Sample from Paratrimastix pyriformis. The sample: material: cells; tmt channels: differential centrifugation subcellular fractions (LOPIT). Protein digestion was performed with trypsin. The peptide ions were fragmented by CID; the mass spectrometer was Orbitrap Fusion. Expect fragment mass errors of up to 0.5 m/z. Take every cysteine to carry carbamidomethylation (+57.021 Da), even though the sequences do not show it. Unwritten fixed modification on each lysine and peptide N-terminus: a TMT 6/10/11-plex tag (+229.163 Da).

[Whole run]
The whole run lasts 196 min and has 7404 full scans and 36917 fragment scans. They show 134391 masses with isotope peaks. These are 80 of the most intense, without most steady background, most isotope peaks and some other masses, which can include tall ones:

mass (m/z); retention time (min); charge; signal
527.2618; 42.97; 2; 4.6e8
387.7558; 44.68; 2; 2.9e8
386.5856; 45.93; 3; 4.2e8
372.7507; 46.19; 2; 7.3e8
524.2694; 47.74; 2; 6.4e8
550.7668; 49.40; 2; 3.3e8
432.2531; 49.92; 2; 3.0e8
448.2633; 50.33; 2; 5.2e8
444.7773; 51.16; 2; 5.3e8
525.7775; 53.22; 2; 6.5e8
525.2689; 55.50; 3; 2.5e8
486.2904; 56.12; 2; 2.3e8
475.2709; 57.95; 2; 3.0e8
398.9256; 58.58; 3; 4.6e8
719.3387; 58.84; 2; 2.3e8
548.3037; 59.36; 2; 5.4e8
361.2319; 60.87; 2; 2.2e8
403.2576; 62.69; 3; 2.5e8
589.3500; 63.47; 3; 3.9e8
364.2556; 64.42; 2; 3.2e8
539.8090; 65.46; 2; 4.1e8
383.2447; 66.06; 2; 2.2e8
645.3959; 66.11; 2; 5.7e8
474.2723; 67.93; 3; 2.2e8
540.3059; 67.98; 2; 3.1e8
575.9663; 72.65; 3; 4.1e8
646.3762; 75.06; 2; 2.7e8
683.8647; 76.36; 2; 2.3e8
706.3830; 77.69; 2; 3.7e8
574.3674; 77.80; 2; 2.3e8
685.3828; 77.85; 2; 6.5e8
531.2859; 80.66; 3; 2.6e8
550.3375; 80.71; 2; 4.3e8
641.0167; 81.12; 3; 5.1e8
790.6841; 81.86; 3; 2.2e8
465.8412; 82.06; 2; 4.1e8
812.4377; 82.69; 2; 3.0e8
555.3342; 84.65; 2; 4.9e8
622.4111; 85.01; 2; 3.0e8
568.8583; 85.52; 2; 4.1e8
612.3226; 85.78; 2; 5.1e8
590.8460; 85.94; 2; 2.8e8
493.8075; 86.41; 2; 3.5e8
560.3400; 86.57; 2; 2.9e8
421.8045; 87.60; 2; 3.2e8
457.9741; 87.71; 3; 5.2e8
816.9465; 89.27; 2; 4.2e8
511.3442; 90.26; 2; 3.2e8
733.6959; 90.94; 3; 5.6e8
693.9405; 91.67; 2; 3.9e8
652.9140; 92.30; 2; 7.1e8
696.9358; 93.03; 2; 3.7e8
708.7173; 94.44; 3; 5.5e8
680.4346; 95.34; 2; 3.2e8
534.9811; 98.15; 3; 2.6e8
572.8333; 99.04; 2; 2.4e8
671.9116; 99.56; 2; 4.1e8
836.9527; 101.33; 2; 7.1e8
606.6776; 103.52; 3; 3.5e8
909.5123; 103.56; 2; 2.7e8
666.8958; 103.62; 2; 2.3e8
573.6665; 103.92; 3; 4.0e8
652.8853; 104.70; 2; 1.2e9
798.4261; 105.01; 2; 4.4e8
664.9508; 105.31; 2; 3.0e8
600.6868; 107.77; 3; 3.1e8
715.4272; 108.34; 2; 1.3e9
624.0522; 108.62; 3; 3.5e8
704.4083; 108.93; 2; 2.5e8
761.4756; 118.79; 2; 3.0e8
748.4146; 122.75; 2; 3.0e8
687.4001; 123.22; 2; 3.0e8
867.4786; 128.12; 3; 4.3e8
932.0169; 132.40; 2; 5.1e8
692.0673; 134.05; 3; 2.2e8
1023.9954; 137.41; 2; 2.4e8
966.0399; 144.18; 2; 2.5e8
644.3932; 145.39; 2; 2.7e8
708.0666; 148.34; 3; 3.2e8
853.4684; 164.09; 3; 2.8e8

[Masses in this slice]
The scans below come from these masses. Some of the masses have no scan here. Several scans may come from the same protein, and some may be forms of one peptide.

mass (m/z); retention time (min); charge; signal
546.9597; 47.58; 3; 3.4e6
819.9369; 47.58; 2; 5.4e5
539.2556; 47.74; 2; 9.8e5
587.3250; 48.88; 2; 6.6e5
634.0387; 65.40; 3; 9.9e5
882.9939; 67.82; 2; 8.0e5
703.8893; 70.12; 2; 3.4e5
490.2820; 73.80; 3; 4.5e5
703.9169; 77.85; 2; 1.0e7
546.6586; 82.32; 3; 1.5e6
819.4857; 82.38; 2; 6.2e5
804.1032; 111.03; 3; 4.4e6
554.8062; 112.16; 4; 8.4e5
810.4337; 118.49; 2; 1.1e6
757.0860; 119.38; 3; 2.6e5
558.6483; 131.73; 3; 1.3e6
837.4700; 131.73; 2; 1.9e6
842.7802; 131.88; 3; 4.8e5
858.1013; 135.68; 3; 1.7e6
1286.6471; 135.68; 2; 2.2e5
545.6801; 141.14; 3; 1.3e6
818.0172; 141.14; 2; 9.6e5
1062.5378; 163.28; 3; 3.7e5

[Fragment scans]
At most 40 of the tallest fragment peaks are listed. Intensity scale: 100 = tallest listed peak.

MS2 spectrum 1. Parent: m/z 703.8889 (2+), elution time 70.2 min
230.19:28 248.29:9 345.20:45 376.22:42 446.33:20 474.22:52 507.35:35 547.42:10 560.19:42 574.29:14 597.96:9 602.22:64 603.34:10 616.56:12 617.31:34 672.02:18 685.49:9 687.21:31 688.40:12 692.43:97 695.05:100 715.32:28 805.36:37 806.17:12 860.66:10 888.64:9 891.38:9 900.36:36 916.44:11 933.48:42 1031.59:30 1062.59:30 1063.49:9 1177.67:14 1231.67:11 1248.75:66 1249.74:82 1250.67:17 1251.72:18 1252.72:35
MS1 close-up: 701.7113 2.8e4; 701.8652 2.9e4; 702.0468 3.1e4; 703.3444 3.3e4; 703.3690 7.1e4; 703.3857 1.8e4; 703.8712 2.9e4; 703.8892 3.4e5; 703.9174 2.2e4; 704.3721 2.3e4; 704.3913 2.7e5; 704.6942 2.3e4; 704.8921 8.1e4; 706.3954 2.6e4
Peptide: DEQLGQMK
Confidence: almost certain, 99%
Annotated peaks:
precursor-H2O++: 695.05
y(4): 692.43
b(3): 602.22
b(2): 474.22
b(1): 345.20
y(6): 933.48
y(1): 376.22
y(5): 805.36
b(6): 900.36
y(2): 507.35
y(3)-H2O: 617.31
y(7): 1062.59
b(7): 1031.59
b(4): 715.32
a(2): 446.33
a(3): 574.29
y(5) isotope: 806.17
y(6)-NH3: 916.44
b(3) isotope: 603.34
y(7) isotope: 1063.49

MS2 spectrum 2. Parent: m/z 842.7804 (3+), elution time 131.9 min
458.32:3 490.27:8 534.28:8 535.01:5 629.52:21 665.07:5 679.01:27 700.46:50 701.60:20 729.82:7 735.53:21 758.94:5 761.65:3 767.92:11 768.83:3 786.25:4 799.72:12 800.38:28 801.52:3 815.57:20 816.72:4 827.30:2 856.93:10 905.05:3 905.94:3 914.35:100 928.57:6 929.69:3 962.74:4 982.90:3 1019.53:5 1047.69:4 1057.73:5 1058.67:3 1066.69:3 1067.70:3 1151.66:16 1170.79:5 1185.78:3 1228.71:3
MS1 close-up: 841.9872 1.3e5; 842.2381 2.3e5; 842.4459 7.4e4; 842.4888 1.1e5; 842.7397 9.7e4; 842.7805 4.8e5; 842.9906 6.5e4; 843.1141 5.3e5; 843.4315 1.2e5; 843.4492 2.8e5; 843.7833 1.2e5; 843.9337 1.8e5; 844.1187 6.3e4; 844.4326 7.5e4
Peptide: WFPCGQHDVLELDPIGGK
Confidence: almost certain, 99%
Annotated peaks:
b(13)++: 914.35
y(5): 700.46
b(11)++: 800.38
b(9)++: 679.01
b(8)++: 629.52
b(10)++: 735.53
y(5) isotope: 701.60
y(6): 815.57
y(3): 490.27
y(7): 928.57
y(8): 1057.73
y(9): 1170.79
b(14)++: 962.74
y(6) isotope: 816.72
y(8) isotope: 1058.67
y(12)++: 761.65
y(7) isotope: 929.69

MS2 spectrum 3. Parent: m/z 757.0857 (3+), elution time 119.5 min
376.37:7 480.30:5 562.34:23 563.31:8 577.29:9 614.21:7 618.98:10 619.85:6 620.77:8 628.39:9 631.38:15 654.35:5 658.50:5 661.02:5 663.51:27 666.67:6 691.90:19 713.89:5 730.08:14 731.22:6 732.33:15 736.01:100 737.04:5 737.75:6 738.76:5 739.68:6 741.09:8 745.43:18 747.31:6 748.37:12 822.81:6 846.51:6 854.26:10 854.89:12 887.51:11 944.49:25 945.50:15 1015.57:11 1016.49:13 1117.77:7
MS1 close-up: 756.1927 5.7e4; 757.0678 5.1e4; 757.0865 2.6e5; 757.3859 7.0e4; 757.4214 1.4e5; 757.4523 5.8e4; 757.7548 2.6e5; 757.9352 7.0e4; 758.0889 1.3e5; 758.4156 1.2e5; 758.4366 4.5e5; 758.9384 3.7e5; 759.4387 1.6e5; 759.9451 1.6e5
Peptide: M(+15.99)ADALVIASHAGPLDWK
Confidence: almost certain, 99%
Annotated peaks:
b(11)++: 663.51
y(6): 944.49
y(2): 562.34
b(12)++: 691.90
y(6) isotope: 945.50
b(15)++: 854.89
y(7): 1015.57
y(5): 887.51
b(10)-H2O++: 618.98
y(8)++: 577.29
y(1): 376.37
b(5): 747.31
b(6): 846.51
b(11)-H2O++: 654.35

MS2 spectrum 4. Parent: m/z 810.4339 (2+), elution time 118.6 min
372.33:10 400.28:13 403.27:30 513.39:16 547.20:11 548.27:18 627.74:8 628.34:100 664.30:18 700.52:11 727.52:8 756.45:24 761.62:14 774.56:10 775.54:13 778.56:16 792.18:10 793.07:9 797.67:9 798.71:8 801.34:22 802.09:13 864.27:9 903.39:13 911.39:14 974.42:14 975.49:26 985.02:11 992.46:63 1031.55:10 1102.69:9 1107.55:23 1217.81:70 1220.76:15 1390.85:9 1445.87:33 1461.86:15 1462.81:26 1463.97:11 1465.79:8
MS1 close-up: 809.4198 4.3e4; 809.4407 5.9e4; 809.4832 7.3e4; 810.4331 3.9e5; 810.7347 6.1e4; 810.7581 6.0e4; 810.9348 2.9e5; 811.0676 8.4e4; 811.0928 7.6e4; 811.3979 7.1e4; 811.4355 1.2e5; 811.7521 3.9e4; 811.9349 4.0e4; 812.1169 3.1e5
Peptide: GLLDQFQADVER
Confidence: almost certain, 99%
Annotated peaks:
b(4): 628.34
b(9): 1217.81
y(8): 992.46
b(11): 1445.87
y(3): 403.27
y(8)-NH3: 975.49
b(5): 756.45
y(9): 1107.55
precursor-H2O++: 801.34
b(3): 513.39
y(10): 1220.76
y(8)-H2O: 974.42
b(2): 400.28
b(7): 1031.55
a(2): 372.33
b(8): 1102.69

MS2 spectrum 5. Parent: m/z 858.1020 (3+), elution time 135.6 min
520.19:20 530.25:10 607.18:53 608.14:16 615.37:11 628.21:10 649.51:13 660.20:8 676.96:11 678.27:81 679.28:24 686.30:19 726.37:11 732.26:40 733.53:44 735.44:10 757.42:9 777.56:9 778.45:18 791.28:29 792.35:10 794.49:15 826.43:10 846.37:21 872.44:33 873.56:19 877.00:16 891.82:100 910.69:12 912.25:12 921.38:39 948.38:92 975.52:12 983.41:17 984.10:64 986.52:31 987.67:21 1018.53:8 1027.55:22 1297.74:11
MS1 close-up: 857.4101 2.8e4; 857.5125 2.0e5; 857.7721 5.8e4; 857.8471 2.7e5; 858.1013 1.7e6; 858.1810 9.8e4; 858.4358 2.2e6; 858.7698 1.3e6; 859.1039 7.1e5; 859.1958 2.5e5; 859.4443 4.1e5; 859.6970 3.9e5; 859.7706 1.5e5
Peptide: NSALAWNPDVATQLAIASDDDR
Confidence: highly likely, 90%
Annotated peaks:
b(15)++: 891.82
b(16)++: 948.38
y(6): 678.27
y(5): 607.18
b(6): 872.44
b(7): 986.52
y(7): 791.28
y(6) isotope: 679.28
b(7) isotope: 987.67
y(4): 520.19
b(6) isotope: 873.56
b(5): 686.30
b(17)++: 983.41
y(5) isotope: 608.14
b(10)++: 649.51
y(9): 975.52
b(4): 615.37
b(12)-H2O++: 726.37
b(10): 1297.74
y(7) isotope: 792.35
b(12)++: 735.44
y(6)-H2O: 660.20

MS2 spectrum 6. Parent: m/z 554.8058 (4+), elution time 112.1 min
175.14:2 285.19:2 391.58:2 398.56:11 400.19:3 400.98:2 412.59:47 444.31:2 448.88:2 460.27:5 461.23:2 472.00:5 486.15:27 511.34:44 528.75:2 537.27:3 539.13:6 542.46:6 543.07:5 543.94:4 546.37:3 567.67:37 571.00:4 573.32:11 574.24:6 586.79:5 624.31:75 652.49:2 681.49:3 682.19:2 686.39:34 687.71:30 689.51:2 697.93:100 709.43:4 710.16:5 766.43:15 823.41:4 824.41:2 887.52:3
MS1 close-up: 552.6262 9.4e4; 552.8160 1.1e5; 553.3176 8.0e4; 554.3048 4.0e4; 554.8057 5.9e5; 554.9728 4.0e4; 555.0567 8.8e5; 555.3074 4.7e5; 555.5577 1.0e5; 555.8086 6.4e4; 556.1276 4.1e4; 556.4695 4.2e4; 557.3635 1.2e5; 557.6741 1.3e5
Peptide: TELLHFLGYNPEEIRR
Confidence: almost certain, 99%
Annotated peaks:
y(10)++: 624.31
b(5)++: 412.59
y(12)+++: 511.34
y(9)++: 567.67
b(4): 686.39
b(6)++: 486.15
y(4) or b(3): 573.32
b(7)++: 542.46
b(2): 460.27
b(10)++: 709.43
b(8)++: 571.00
b(5): 823.41
y(6)++: 400.19
y(3): 444.31
y(1): 175.14
b(5) isotope: 824.41

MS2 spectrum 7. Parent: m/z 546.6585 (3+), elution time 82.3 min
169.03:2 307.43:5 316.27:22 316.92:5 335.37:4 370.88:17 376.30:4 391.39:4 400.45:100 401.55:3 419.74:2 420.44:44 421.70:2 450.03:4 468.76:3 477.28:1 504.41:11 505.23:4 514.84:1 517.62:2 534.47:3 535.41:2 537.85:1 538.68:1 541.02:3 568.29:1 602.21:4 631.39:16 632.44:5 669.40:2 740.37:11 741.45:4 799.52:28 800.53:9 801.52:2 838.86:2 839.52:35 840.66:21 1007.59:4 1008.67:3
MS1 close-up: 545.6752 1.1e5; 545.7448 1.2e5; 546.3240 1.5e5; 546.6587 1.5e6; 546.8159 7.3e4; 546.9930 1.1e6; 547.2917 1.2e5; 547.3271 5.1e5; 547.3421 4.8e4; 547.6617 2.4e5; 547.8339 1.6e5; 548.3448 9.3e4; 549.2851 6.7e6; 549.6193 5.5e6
Peptide: EPNVAVPAPGTK
Confidence: almost certain, 99%
Annotated peaks:
y(6)++: 400.45
b(6)++: 420.44
b(6): 839.52
y(6): 799.52
y(4)++: 316.27
b(6) isotope: 840.66
b(5)++: 370.88
y(4): 631.39
b(5): 740.37
b(8)++: 504.41
y(6) isotope: 800.53
y(4) isotope: 632.44
y(6)-H2O++: 391.39
b(8): 1007.59
y(7)++: 450.03
b(5) isotope: 741.45
y(1): 376.30
y(3): 534.47
b(8) isotope: 1008.67
b(7)++: 468.76
precursor-H2O+++: 541.02
b(4): 669.40

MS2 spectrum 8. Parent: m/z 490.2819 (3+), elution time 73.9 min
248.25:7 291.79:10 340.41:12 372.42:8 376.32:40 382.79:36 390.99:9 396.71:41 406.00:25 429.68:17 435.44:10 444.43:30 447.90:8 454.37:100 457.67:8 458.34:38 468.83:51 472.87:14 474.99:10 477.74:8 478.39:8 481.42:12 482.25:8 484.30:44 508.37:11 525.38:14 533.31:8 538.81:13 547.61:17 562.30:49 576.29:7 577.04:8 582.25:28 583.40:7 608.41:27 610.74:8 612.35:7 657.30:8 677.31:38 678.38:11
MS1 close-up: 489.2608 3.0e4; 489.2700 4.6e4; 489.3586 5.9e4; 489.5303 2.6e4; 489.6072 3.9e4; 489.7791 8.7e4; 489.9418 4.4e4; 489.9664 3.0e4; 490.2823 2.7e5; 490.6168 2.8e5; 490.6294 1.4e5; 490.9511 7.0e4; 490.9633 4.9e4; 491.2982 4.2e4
Relative to scan 3, the neutral mass is about 800.41 Da lighter. The peaks in common include that scan's y(1), y(2) and y(8)++. Shifted by that mass, divided by the ion's charge: that scan's b(12)++ to 291.79 (b(4)++ here).
Peptide: SHAGPLDWK
Confidence: almost certain, 99%
Annotated peaks:
b(7)++ or b(2): 454.37
y(2): 562.30
precursor-H2O+++: 484.30
b(6)++: 396.71
y(1): 376.32
y(3): 677.31
y(5)++: 444.43
b(4): 582.25
b(8)++: 547.61
b(3): 525.38
y(6)++: 472.87
b(5)++: 340.41
y(3) isotope: 678.38
y(7)++: 508.37
b(4)++: 291.79
y(8)++: 577.04
b(4) isotope: 583.40

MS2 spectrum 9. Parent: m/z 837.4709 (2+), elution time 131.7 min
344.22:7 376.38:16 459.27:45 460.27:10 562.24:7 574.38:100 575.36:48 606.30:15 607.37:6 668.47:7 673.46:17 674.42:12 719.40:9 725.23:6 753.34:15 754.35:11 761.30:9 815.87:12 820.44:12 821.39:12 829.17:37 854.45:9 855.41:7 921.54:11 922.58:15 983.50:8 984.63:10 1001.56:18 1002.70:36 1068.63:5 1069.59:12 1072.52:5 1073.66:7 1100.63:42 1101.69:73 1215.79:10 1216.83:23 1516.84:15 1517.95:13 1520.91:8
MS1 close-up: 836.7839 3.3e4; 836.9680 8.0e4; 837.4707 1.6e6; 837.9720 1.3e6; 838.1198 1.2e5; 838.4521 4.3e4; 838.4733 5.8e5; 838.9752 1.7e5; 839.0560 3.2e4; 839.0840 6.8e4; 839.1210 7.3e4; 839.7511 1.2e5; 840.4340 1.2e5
Peptide: NDFFTFVPTK
Confidence: almost certain, 99%
Annotated peaks:
y(3): 574.38
y(3) isotope: 575.36
b(2): 459.27
b(7): 1100.63
b(6): 1001.56
y(4): 673.46
y(1): 376.38
b(3): 606.30
b(4): 753.34
y(5): 820.44
y(6): 921.54
y(8): 1215.79
b(6)-NH3: 984.63
b(2) isotope: 460.27
b(5): 854.45
b(6)-H2O: 983.50
b(1): 344.22
b(3) isotope: 607.37
a(4): 725.23
y(7): 1068.63
a(7): 1072.52

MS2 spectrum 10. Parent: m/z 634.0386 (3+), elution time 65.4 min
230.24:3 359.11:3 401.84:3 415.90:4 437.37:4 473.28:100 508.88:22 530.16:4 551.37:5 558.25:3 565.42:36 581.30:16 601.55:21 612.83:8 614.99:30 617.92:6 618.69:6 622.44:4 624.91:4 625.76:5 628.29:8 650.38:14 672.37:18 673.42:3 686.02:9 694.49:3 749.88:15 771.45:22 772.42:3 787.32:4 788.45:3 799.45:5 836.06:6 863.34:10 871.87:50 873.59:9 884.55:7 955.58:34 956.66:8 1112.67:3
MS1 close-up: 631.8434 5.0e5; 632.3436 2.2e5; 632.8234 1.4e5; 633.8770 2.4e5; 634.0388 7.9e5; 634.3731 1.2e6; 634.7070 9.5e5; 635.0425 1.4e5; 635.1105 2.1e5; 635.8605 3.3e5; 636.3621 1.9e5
Peptide: EKNDALVAAQVQR
Confidence: almost certain, 99%
Annotated peaks:
b(4)++: 473.28
b(6)++: 565.42
y(9): 955.58
b(7)++: 614.99
b(5)++: 508.88
y(7) or y(12)++: 771.45
y(5): 601.55
y(6): 672.37
b(10)++: 749.88
b(8)++: 650.38
b(12)++: 863.34
b(9)++: 686.02
precursor-H2O+++: 628.29
y(9) isotope: 956.66
y(8): 884.55
b(11)++: 799.45
b(3)++: 415.90
y(6) isotope: 673.42
b(6)-NH3: 1112.67

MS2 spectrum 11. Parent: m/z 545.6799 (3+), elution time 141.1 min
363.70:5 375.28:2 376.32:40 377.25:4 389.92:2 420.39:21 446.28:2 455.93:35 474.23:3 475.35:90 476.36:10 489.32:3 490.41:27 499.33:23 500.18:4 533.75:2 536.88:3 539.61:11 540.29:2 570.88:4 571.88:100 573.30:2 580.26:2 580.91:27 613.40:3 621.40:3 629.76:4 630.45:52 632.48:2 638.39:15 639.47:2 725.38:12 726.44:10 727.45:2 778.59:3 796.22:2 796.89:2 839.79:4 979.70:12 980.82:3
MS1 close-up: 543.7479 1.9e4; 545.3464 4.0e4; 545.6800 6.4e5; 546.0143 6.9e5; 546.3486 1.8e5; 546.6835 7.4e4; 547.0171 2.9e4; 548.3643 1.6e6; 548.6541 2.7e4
Peptide: QALALLASYVK
Confidence: almost certain, 99%
Annotated peaks:
b(9)-H2O++: 571.88
y(2): 475.35
b(10)++: 630.45
y(1): 376.32
b(7)++: 455.93
b(8)-H2O++: 490.41
b(9)++: 580.91
b(8)++: 499.33
b(6)++: 420.39
y(3): 638.39
b(8)-H2O: 979.70
y(4): 725.38
precursor-H2O+++: 539.61
y(2) isotope: 476.36
y(1) isotope: 377.25
b(4): 613.40
b(8)-H2O isotope: 980.82

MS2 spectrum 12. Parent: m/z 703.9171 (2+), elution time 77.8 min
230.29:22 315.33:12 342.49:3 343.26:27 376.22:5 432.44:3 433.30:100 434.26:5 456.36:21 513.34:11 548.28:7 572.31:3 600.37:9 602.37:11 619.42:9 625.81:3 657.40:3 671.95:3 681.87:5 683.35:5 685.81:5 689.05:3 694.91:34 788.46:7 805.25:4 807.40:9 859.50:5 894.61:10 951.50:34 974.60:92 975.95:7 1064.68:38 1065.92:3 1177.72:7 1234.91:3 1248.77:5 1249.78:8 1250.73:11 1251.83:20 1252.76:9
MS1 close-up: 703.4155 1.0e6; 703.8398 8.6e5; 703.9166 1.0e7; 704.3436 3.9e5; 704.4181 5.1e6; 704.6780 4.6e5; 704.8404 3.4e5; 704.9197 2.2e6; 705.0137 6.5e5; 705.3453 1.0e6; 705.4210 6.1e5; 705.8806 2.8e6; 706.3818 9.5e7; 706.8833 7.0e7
Peptide: ILGSTSADGK
Confidence: almost certain, 99%
Annotated peaks:
y(2): 433.30
b(8): 974.60
y(9): 1064.68
y(8): 951.50
precursor-H2O++: 694.91
b(1): 343.26
b(2): 456.36
a(1): 315.33
b(3): 513.34
y(4)-NH3: 602.37
y(7): 894.61
y(4): 619.42
y(6): 807.40
b(4): 600.37
b(6): 788.46
y(3): 548.28
y(2) isotope: 434.26
b(5)-H2O: 683.35
b(7): 859.50
y(1): 376.22
a(4): 572.31

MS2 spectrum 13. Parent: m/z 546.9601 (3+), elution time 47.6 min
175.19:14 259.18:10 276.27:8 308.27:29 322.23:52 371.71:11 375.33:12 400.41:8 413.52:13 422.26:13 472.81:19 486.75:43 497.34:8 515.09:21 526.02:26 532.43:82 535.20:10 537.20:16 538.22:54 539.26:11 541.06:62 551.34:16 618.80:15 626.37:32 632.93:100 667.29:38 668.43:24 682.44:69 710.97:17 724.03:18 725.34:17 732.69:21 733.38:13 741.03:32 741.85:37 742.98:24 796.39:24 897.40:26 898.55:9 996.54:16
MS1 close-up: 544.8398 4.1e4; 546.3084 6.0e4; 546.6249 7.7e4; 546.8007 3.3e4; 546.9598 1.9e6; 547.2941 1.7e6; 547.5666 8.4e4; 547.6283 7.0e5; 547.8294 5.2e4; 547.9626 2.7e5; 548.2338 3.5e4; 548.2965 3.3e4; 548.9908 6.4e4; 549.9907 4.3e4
Peptide: RQEVTEEYVTR
Confidence: almost certain, 99%
Annotated peaks:
b(8)++: 632.93
b(9)++: 682.44
precursor-H2O+++: 541.06
y(4): 538.22
b(3)++: 322.23
b(6)++: 486.75
y(5): 667.29
b(3)-NH3: 626.37
y(7): 897.40
y(6): 796.39
b(10)++: 732.69
b(10)-H2O++: 724.03
b(4)-NH3: 725.34
b(7)++: 551.34
y(8): 996.54
y(1): 175.19
b(5)++: 422.26
y(3): 375.33
y(4) isotope: 539.26
b(4)++: 371.71
y(2)-NH3: 259.18
y(7) isotope: 898.55
y(2): 276.27
b(2)-NH3: 497.34

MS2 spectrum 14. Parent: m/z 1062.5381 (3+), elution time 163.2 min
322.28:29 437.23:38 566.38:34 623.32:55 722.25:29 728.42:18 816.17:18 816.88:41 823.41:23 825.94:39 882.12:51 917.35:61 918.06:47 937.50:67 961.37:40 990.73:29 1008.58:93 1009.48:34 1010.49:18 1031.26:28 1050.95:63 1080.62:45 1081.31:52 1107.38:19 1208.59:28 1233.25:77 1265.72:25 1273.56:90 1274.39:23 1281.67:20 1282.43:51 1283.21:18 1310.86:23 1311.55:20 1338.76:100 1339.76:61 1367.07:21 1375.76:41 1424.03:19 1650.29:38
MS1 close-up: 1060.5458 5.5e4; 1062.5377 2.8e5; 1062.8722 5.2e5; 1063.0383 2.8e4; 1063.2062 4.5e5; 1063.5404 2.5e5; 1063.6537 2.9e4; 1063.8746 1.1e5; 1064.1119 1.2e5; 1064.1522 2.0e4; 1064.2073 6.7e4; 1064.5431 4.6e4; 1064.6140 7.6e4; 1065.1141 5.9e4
Peptide: TGQLSWSDSFPTLLASGTVANTVGEDFR
Confidence: almost certain, 99%
Annotated peaks:
b(10): 1338.76
y(9): 1008.58
y(8): 937.50
b(15)++: 917.35
b(10) isotope: 1339.76
y(5): 623.32
b(14)++: 882.12
b(23)++: 1282.43
b(19)-H2O++: 1080.62
b(16)++: 961.37
y(3): 437.23
y(4): 566.38
y(9) isotope: 1009.48
y(2): 322.28
y(6): 722.25
b(18)-H2O++: 1031.26
y(11): 1208.59
y(12): 1265.72
b(24)++: 1310.86
y(7): 823.41
b(26)-H2O++: 1424.03

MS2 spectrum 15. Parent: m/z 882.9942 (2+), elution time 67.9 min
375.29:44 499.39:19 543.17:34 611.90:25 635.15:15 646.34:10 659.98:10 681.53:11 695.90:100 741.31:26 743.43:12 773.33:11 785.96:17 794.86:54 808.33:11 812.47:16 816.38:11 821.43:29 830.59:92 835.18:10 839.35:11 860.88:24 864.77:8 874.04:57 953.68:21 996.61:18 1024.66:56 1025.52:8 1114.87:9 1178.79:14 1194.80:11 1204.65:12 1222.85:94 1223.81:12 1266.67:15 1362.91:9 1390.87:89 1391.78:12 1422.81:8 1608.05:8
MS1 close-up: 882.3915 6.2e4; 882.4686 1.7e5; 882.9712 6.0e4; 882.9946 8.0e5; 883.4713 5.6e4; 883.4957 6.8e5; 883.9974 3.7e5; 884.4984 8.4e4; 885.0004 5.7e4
Peptide: LRPAGTQAPTPAPTAS
Confidence: almost certain, 99%
Annotated peaks:
b(12)++: 695.90
b(10): 1222.85
b(15)++: 830.59
b(12): 1390.87
precursor-H2O++: 874.04
b(8): 1024.66
b(14)++: 794.86
y(4): 375.29
y(6): 543.17
y(8): 741.31
b(10)++: 611.90
b(7): 953.68
b(2): 499.39
y(9): 812.47
y(14): 1266.67
b(10)-H2O: 1204.65
b(10) isotope: 1223.81
b(12) isotope: 1391.78
a(10): 1194.80
y(15): 1422.81
b(8) isotope: 1025.52

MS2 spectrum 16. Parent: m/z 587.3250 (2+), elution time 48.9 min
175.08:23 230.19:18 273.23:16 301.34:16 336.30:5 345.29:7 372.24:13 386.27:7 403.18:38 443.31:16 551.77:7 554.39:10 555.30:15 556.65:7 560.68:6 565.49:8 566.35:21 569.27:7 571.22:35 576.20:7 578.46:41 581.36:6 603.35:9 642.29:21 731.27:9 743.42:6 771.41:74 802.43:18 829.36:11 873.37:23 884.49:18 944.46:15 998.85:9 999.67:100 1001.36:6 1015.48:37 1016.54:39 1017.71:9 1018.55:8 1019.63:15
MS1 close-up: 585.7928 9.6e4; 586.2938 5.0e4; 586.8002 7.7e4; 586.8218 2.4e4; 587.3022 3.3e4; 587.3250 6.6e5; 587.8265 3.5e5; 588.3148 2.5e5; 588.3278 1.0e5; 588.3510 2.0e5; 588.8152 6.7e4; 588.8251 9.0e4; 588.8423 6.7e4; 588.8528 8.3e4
Peptide: AAAQAELDR
Confidence: almost certain, 99%
Annotated peaks:
b(8): 999.67
b(6): 771.41
precursor-H2O++: 578.46
y(3): 403.18
b(4): 571.22
y(8): 873.37
y(1): 175.08
b(5): 642.29
b(7): 884.49
y(7): 802.43
b(1): 301.34
a(1): 273.23
b(3): 443.31
b(2): 372.24
b(4)-NH3: 554.39
y(6): 731.27
y(5): 603.35
y(3)-NH3: 386.27
a(6): 743.42

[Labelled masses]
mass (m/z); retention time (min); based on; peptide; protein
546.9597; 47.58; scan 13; RQEVTEEYVTR; Peptide-N-asparagine amidase (A0ABQ8UPM8)
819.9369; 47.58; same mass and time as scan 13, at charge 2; RQEVTEEYVTR; Peptide-N-asparagine amidase (A0ABQ8UPM8)
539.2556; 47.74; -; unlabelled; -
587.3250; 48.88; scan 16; AAAQAELDR; Myosin-2 heavy chain (A0ABQ8UV24)
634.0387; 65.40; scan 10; EKNDALVAAQVQR; Myosin-2 heavy chain (A0ABQ8UV24)
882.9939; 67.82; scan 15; LRPAGTQAPTPAPTAS; Myosin-2 heavy chain (A0ABQ8UV24)
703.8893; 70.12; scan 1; DEQLGQMK; Myosin-2 heavy chain (A0ABQ8UV24)
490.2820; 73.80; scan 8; SHAGPLDWK; Sec16 Sec23-binding domain-containing protein (A0ABQ8ULS4)
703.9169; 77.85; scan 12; ILGSTSADGK; Sec16 Sec23-binding domain-containing protein (A0ABQ8ULS4)
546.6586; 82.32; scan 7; EPNVAVPAPGTK; Sec16 Sec23-binding domain-containing protein (A0ABQ8ULS4)
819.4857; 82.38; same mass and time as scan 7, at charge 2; EPNVAVPAPGTK; Sec16 Sec23-binding domain-containing protein (A0ABQ8ULS4)
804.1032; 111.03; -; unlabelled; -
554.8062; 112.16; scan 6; TELLHFLGYNPEEIRR; Sec16 Sec23-binding domain-containing protein (A0ABQ8ULS4)
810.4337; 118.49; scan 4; GLLDQFQADVER; Myosin-2 heavy chain (A0ABQ8UV24)
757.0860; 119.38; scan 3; M(+15.99)ADALVIASHAGPLDWK; Sec16 Sec23-binding domain-containing protein (A0ABQ8ULS4)
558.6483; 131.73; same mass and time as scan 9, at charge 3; NDFFTFVPTK; Peptide-N-asparagine amidase (A0ABQ8UPM8)
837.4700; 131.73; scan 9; NDFFTFVPTK; Peptide-N-asparagine amidase (A0ABQ8UPM8)
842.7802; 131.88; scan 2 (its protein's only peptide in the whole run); WFPCGQHDVLELDPIGGK; Uncharacterized protein (A0ABQ8UQM6) (rests on one peptide)
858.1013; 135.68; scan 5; NSALAWNPDVATQLAIASDDDR; Sec16 Sec23-binding domain-containing protein (A0ABQ8ULS4)
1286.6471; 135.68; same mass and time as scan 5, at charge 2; NSALAWNPDVATQLAIASDDDR; Sec16 Sec23-binding domain-containing protein (A0ABQ8ULS4)
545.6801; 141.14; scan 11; QALALLASYVK; Sec16 Sec23-binding domain-containing protein (A0ABQ8ULS4)
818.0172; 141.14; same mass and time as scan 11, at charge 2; QALALLASYVK; Sec16 Sec23-binding domain-containing protein (A0ABQ8ULS4)
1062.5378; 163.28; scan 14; TGQLSWSDSFPTLLASGTVANTVGEDFR; Sec16 Sec23-binding domain-containing protein (A0ABQ8ULS4)

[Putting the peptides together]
- Scans 1, 4, 10, 15 and 16: 5 peptides of Myosin-2 heavy chain (PAPYR_185, A0ABQ8UV24). These scans cover residues 6248-6256, 6598-6609, 6774-6794 and 8133-8148 of its 8148 residues.
- Scans 3, 5, 6, 7, 8, 11, 12 and 14: 8 peptides of Sec16 Sec23-binding domain-containing protein (PAPYR_5208, A0ABQ8ULS4). These scans cover residues 10-37, 152-163, 181-190, 216-237, 452-467, 589-605 and 647-657 of its 1128 residues.
- Scans 9 and 13: 2 peptides of Peptide-N-asparagine amidase (PAPYR_2577, A0ABQ8UPM8). These scans cover residues 234-243 and 435-445 of its 507 residues.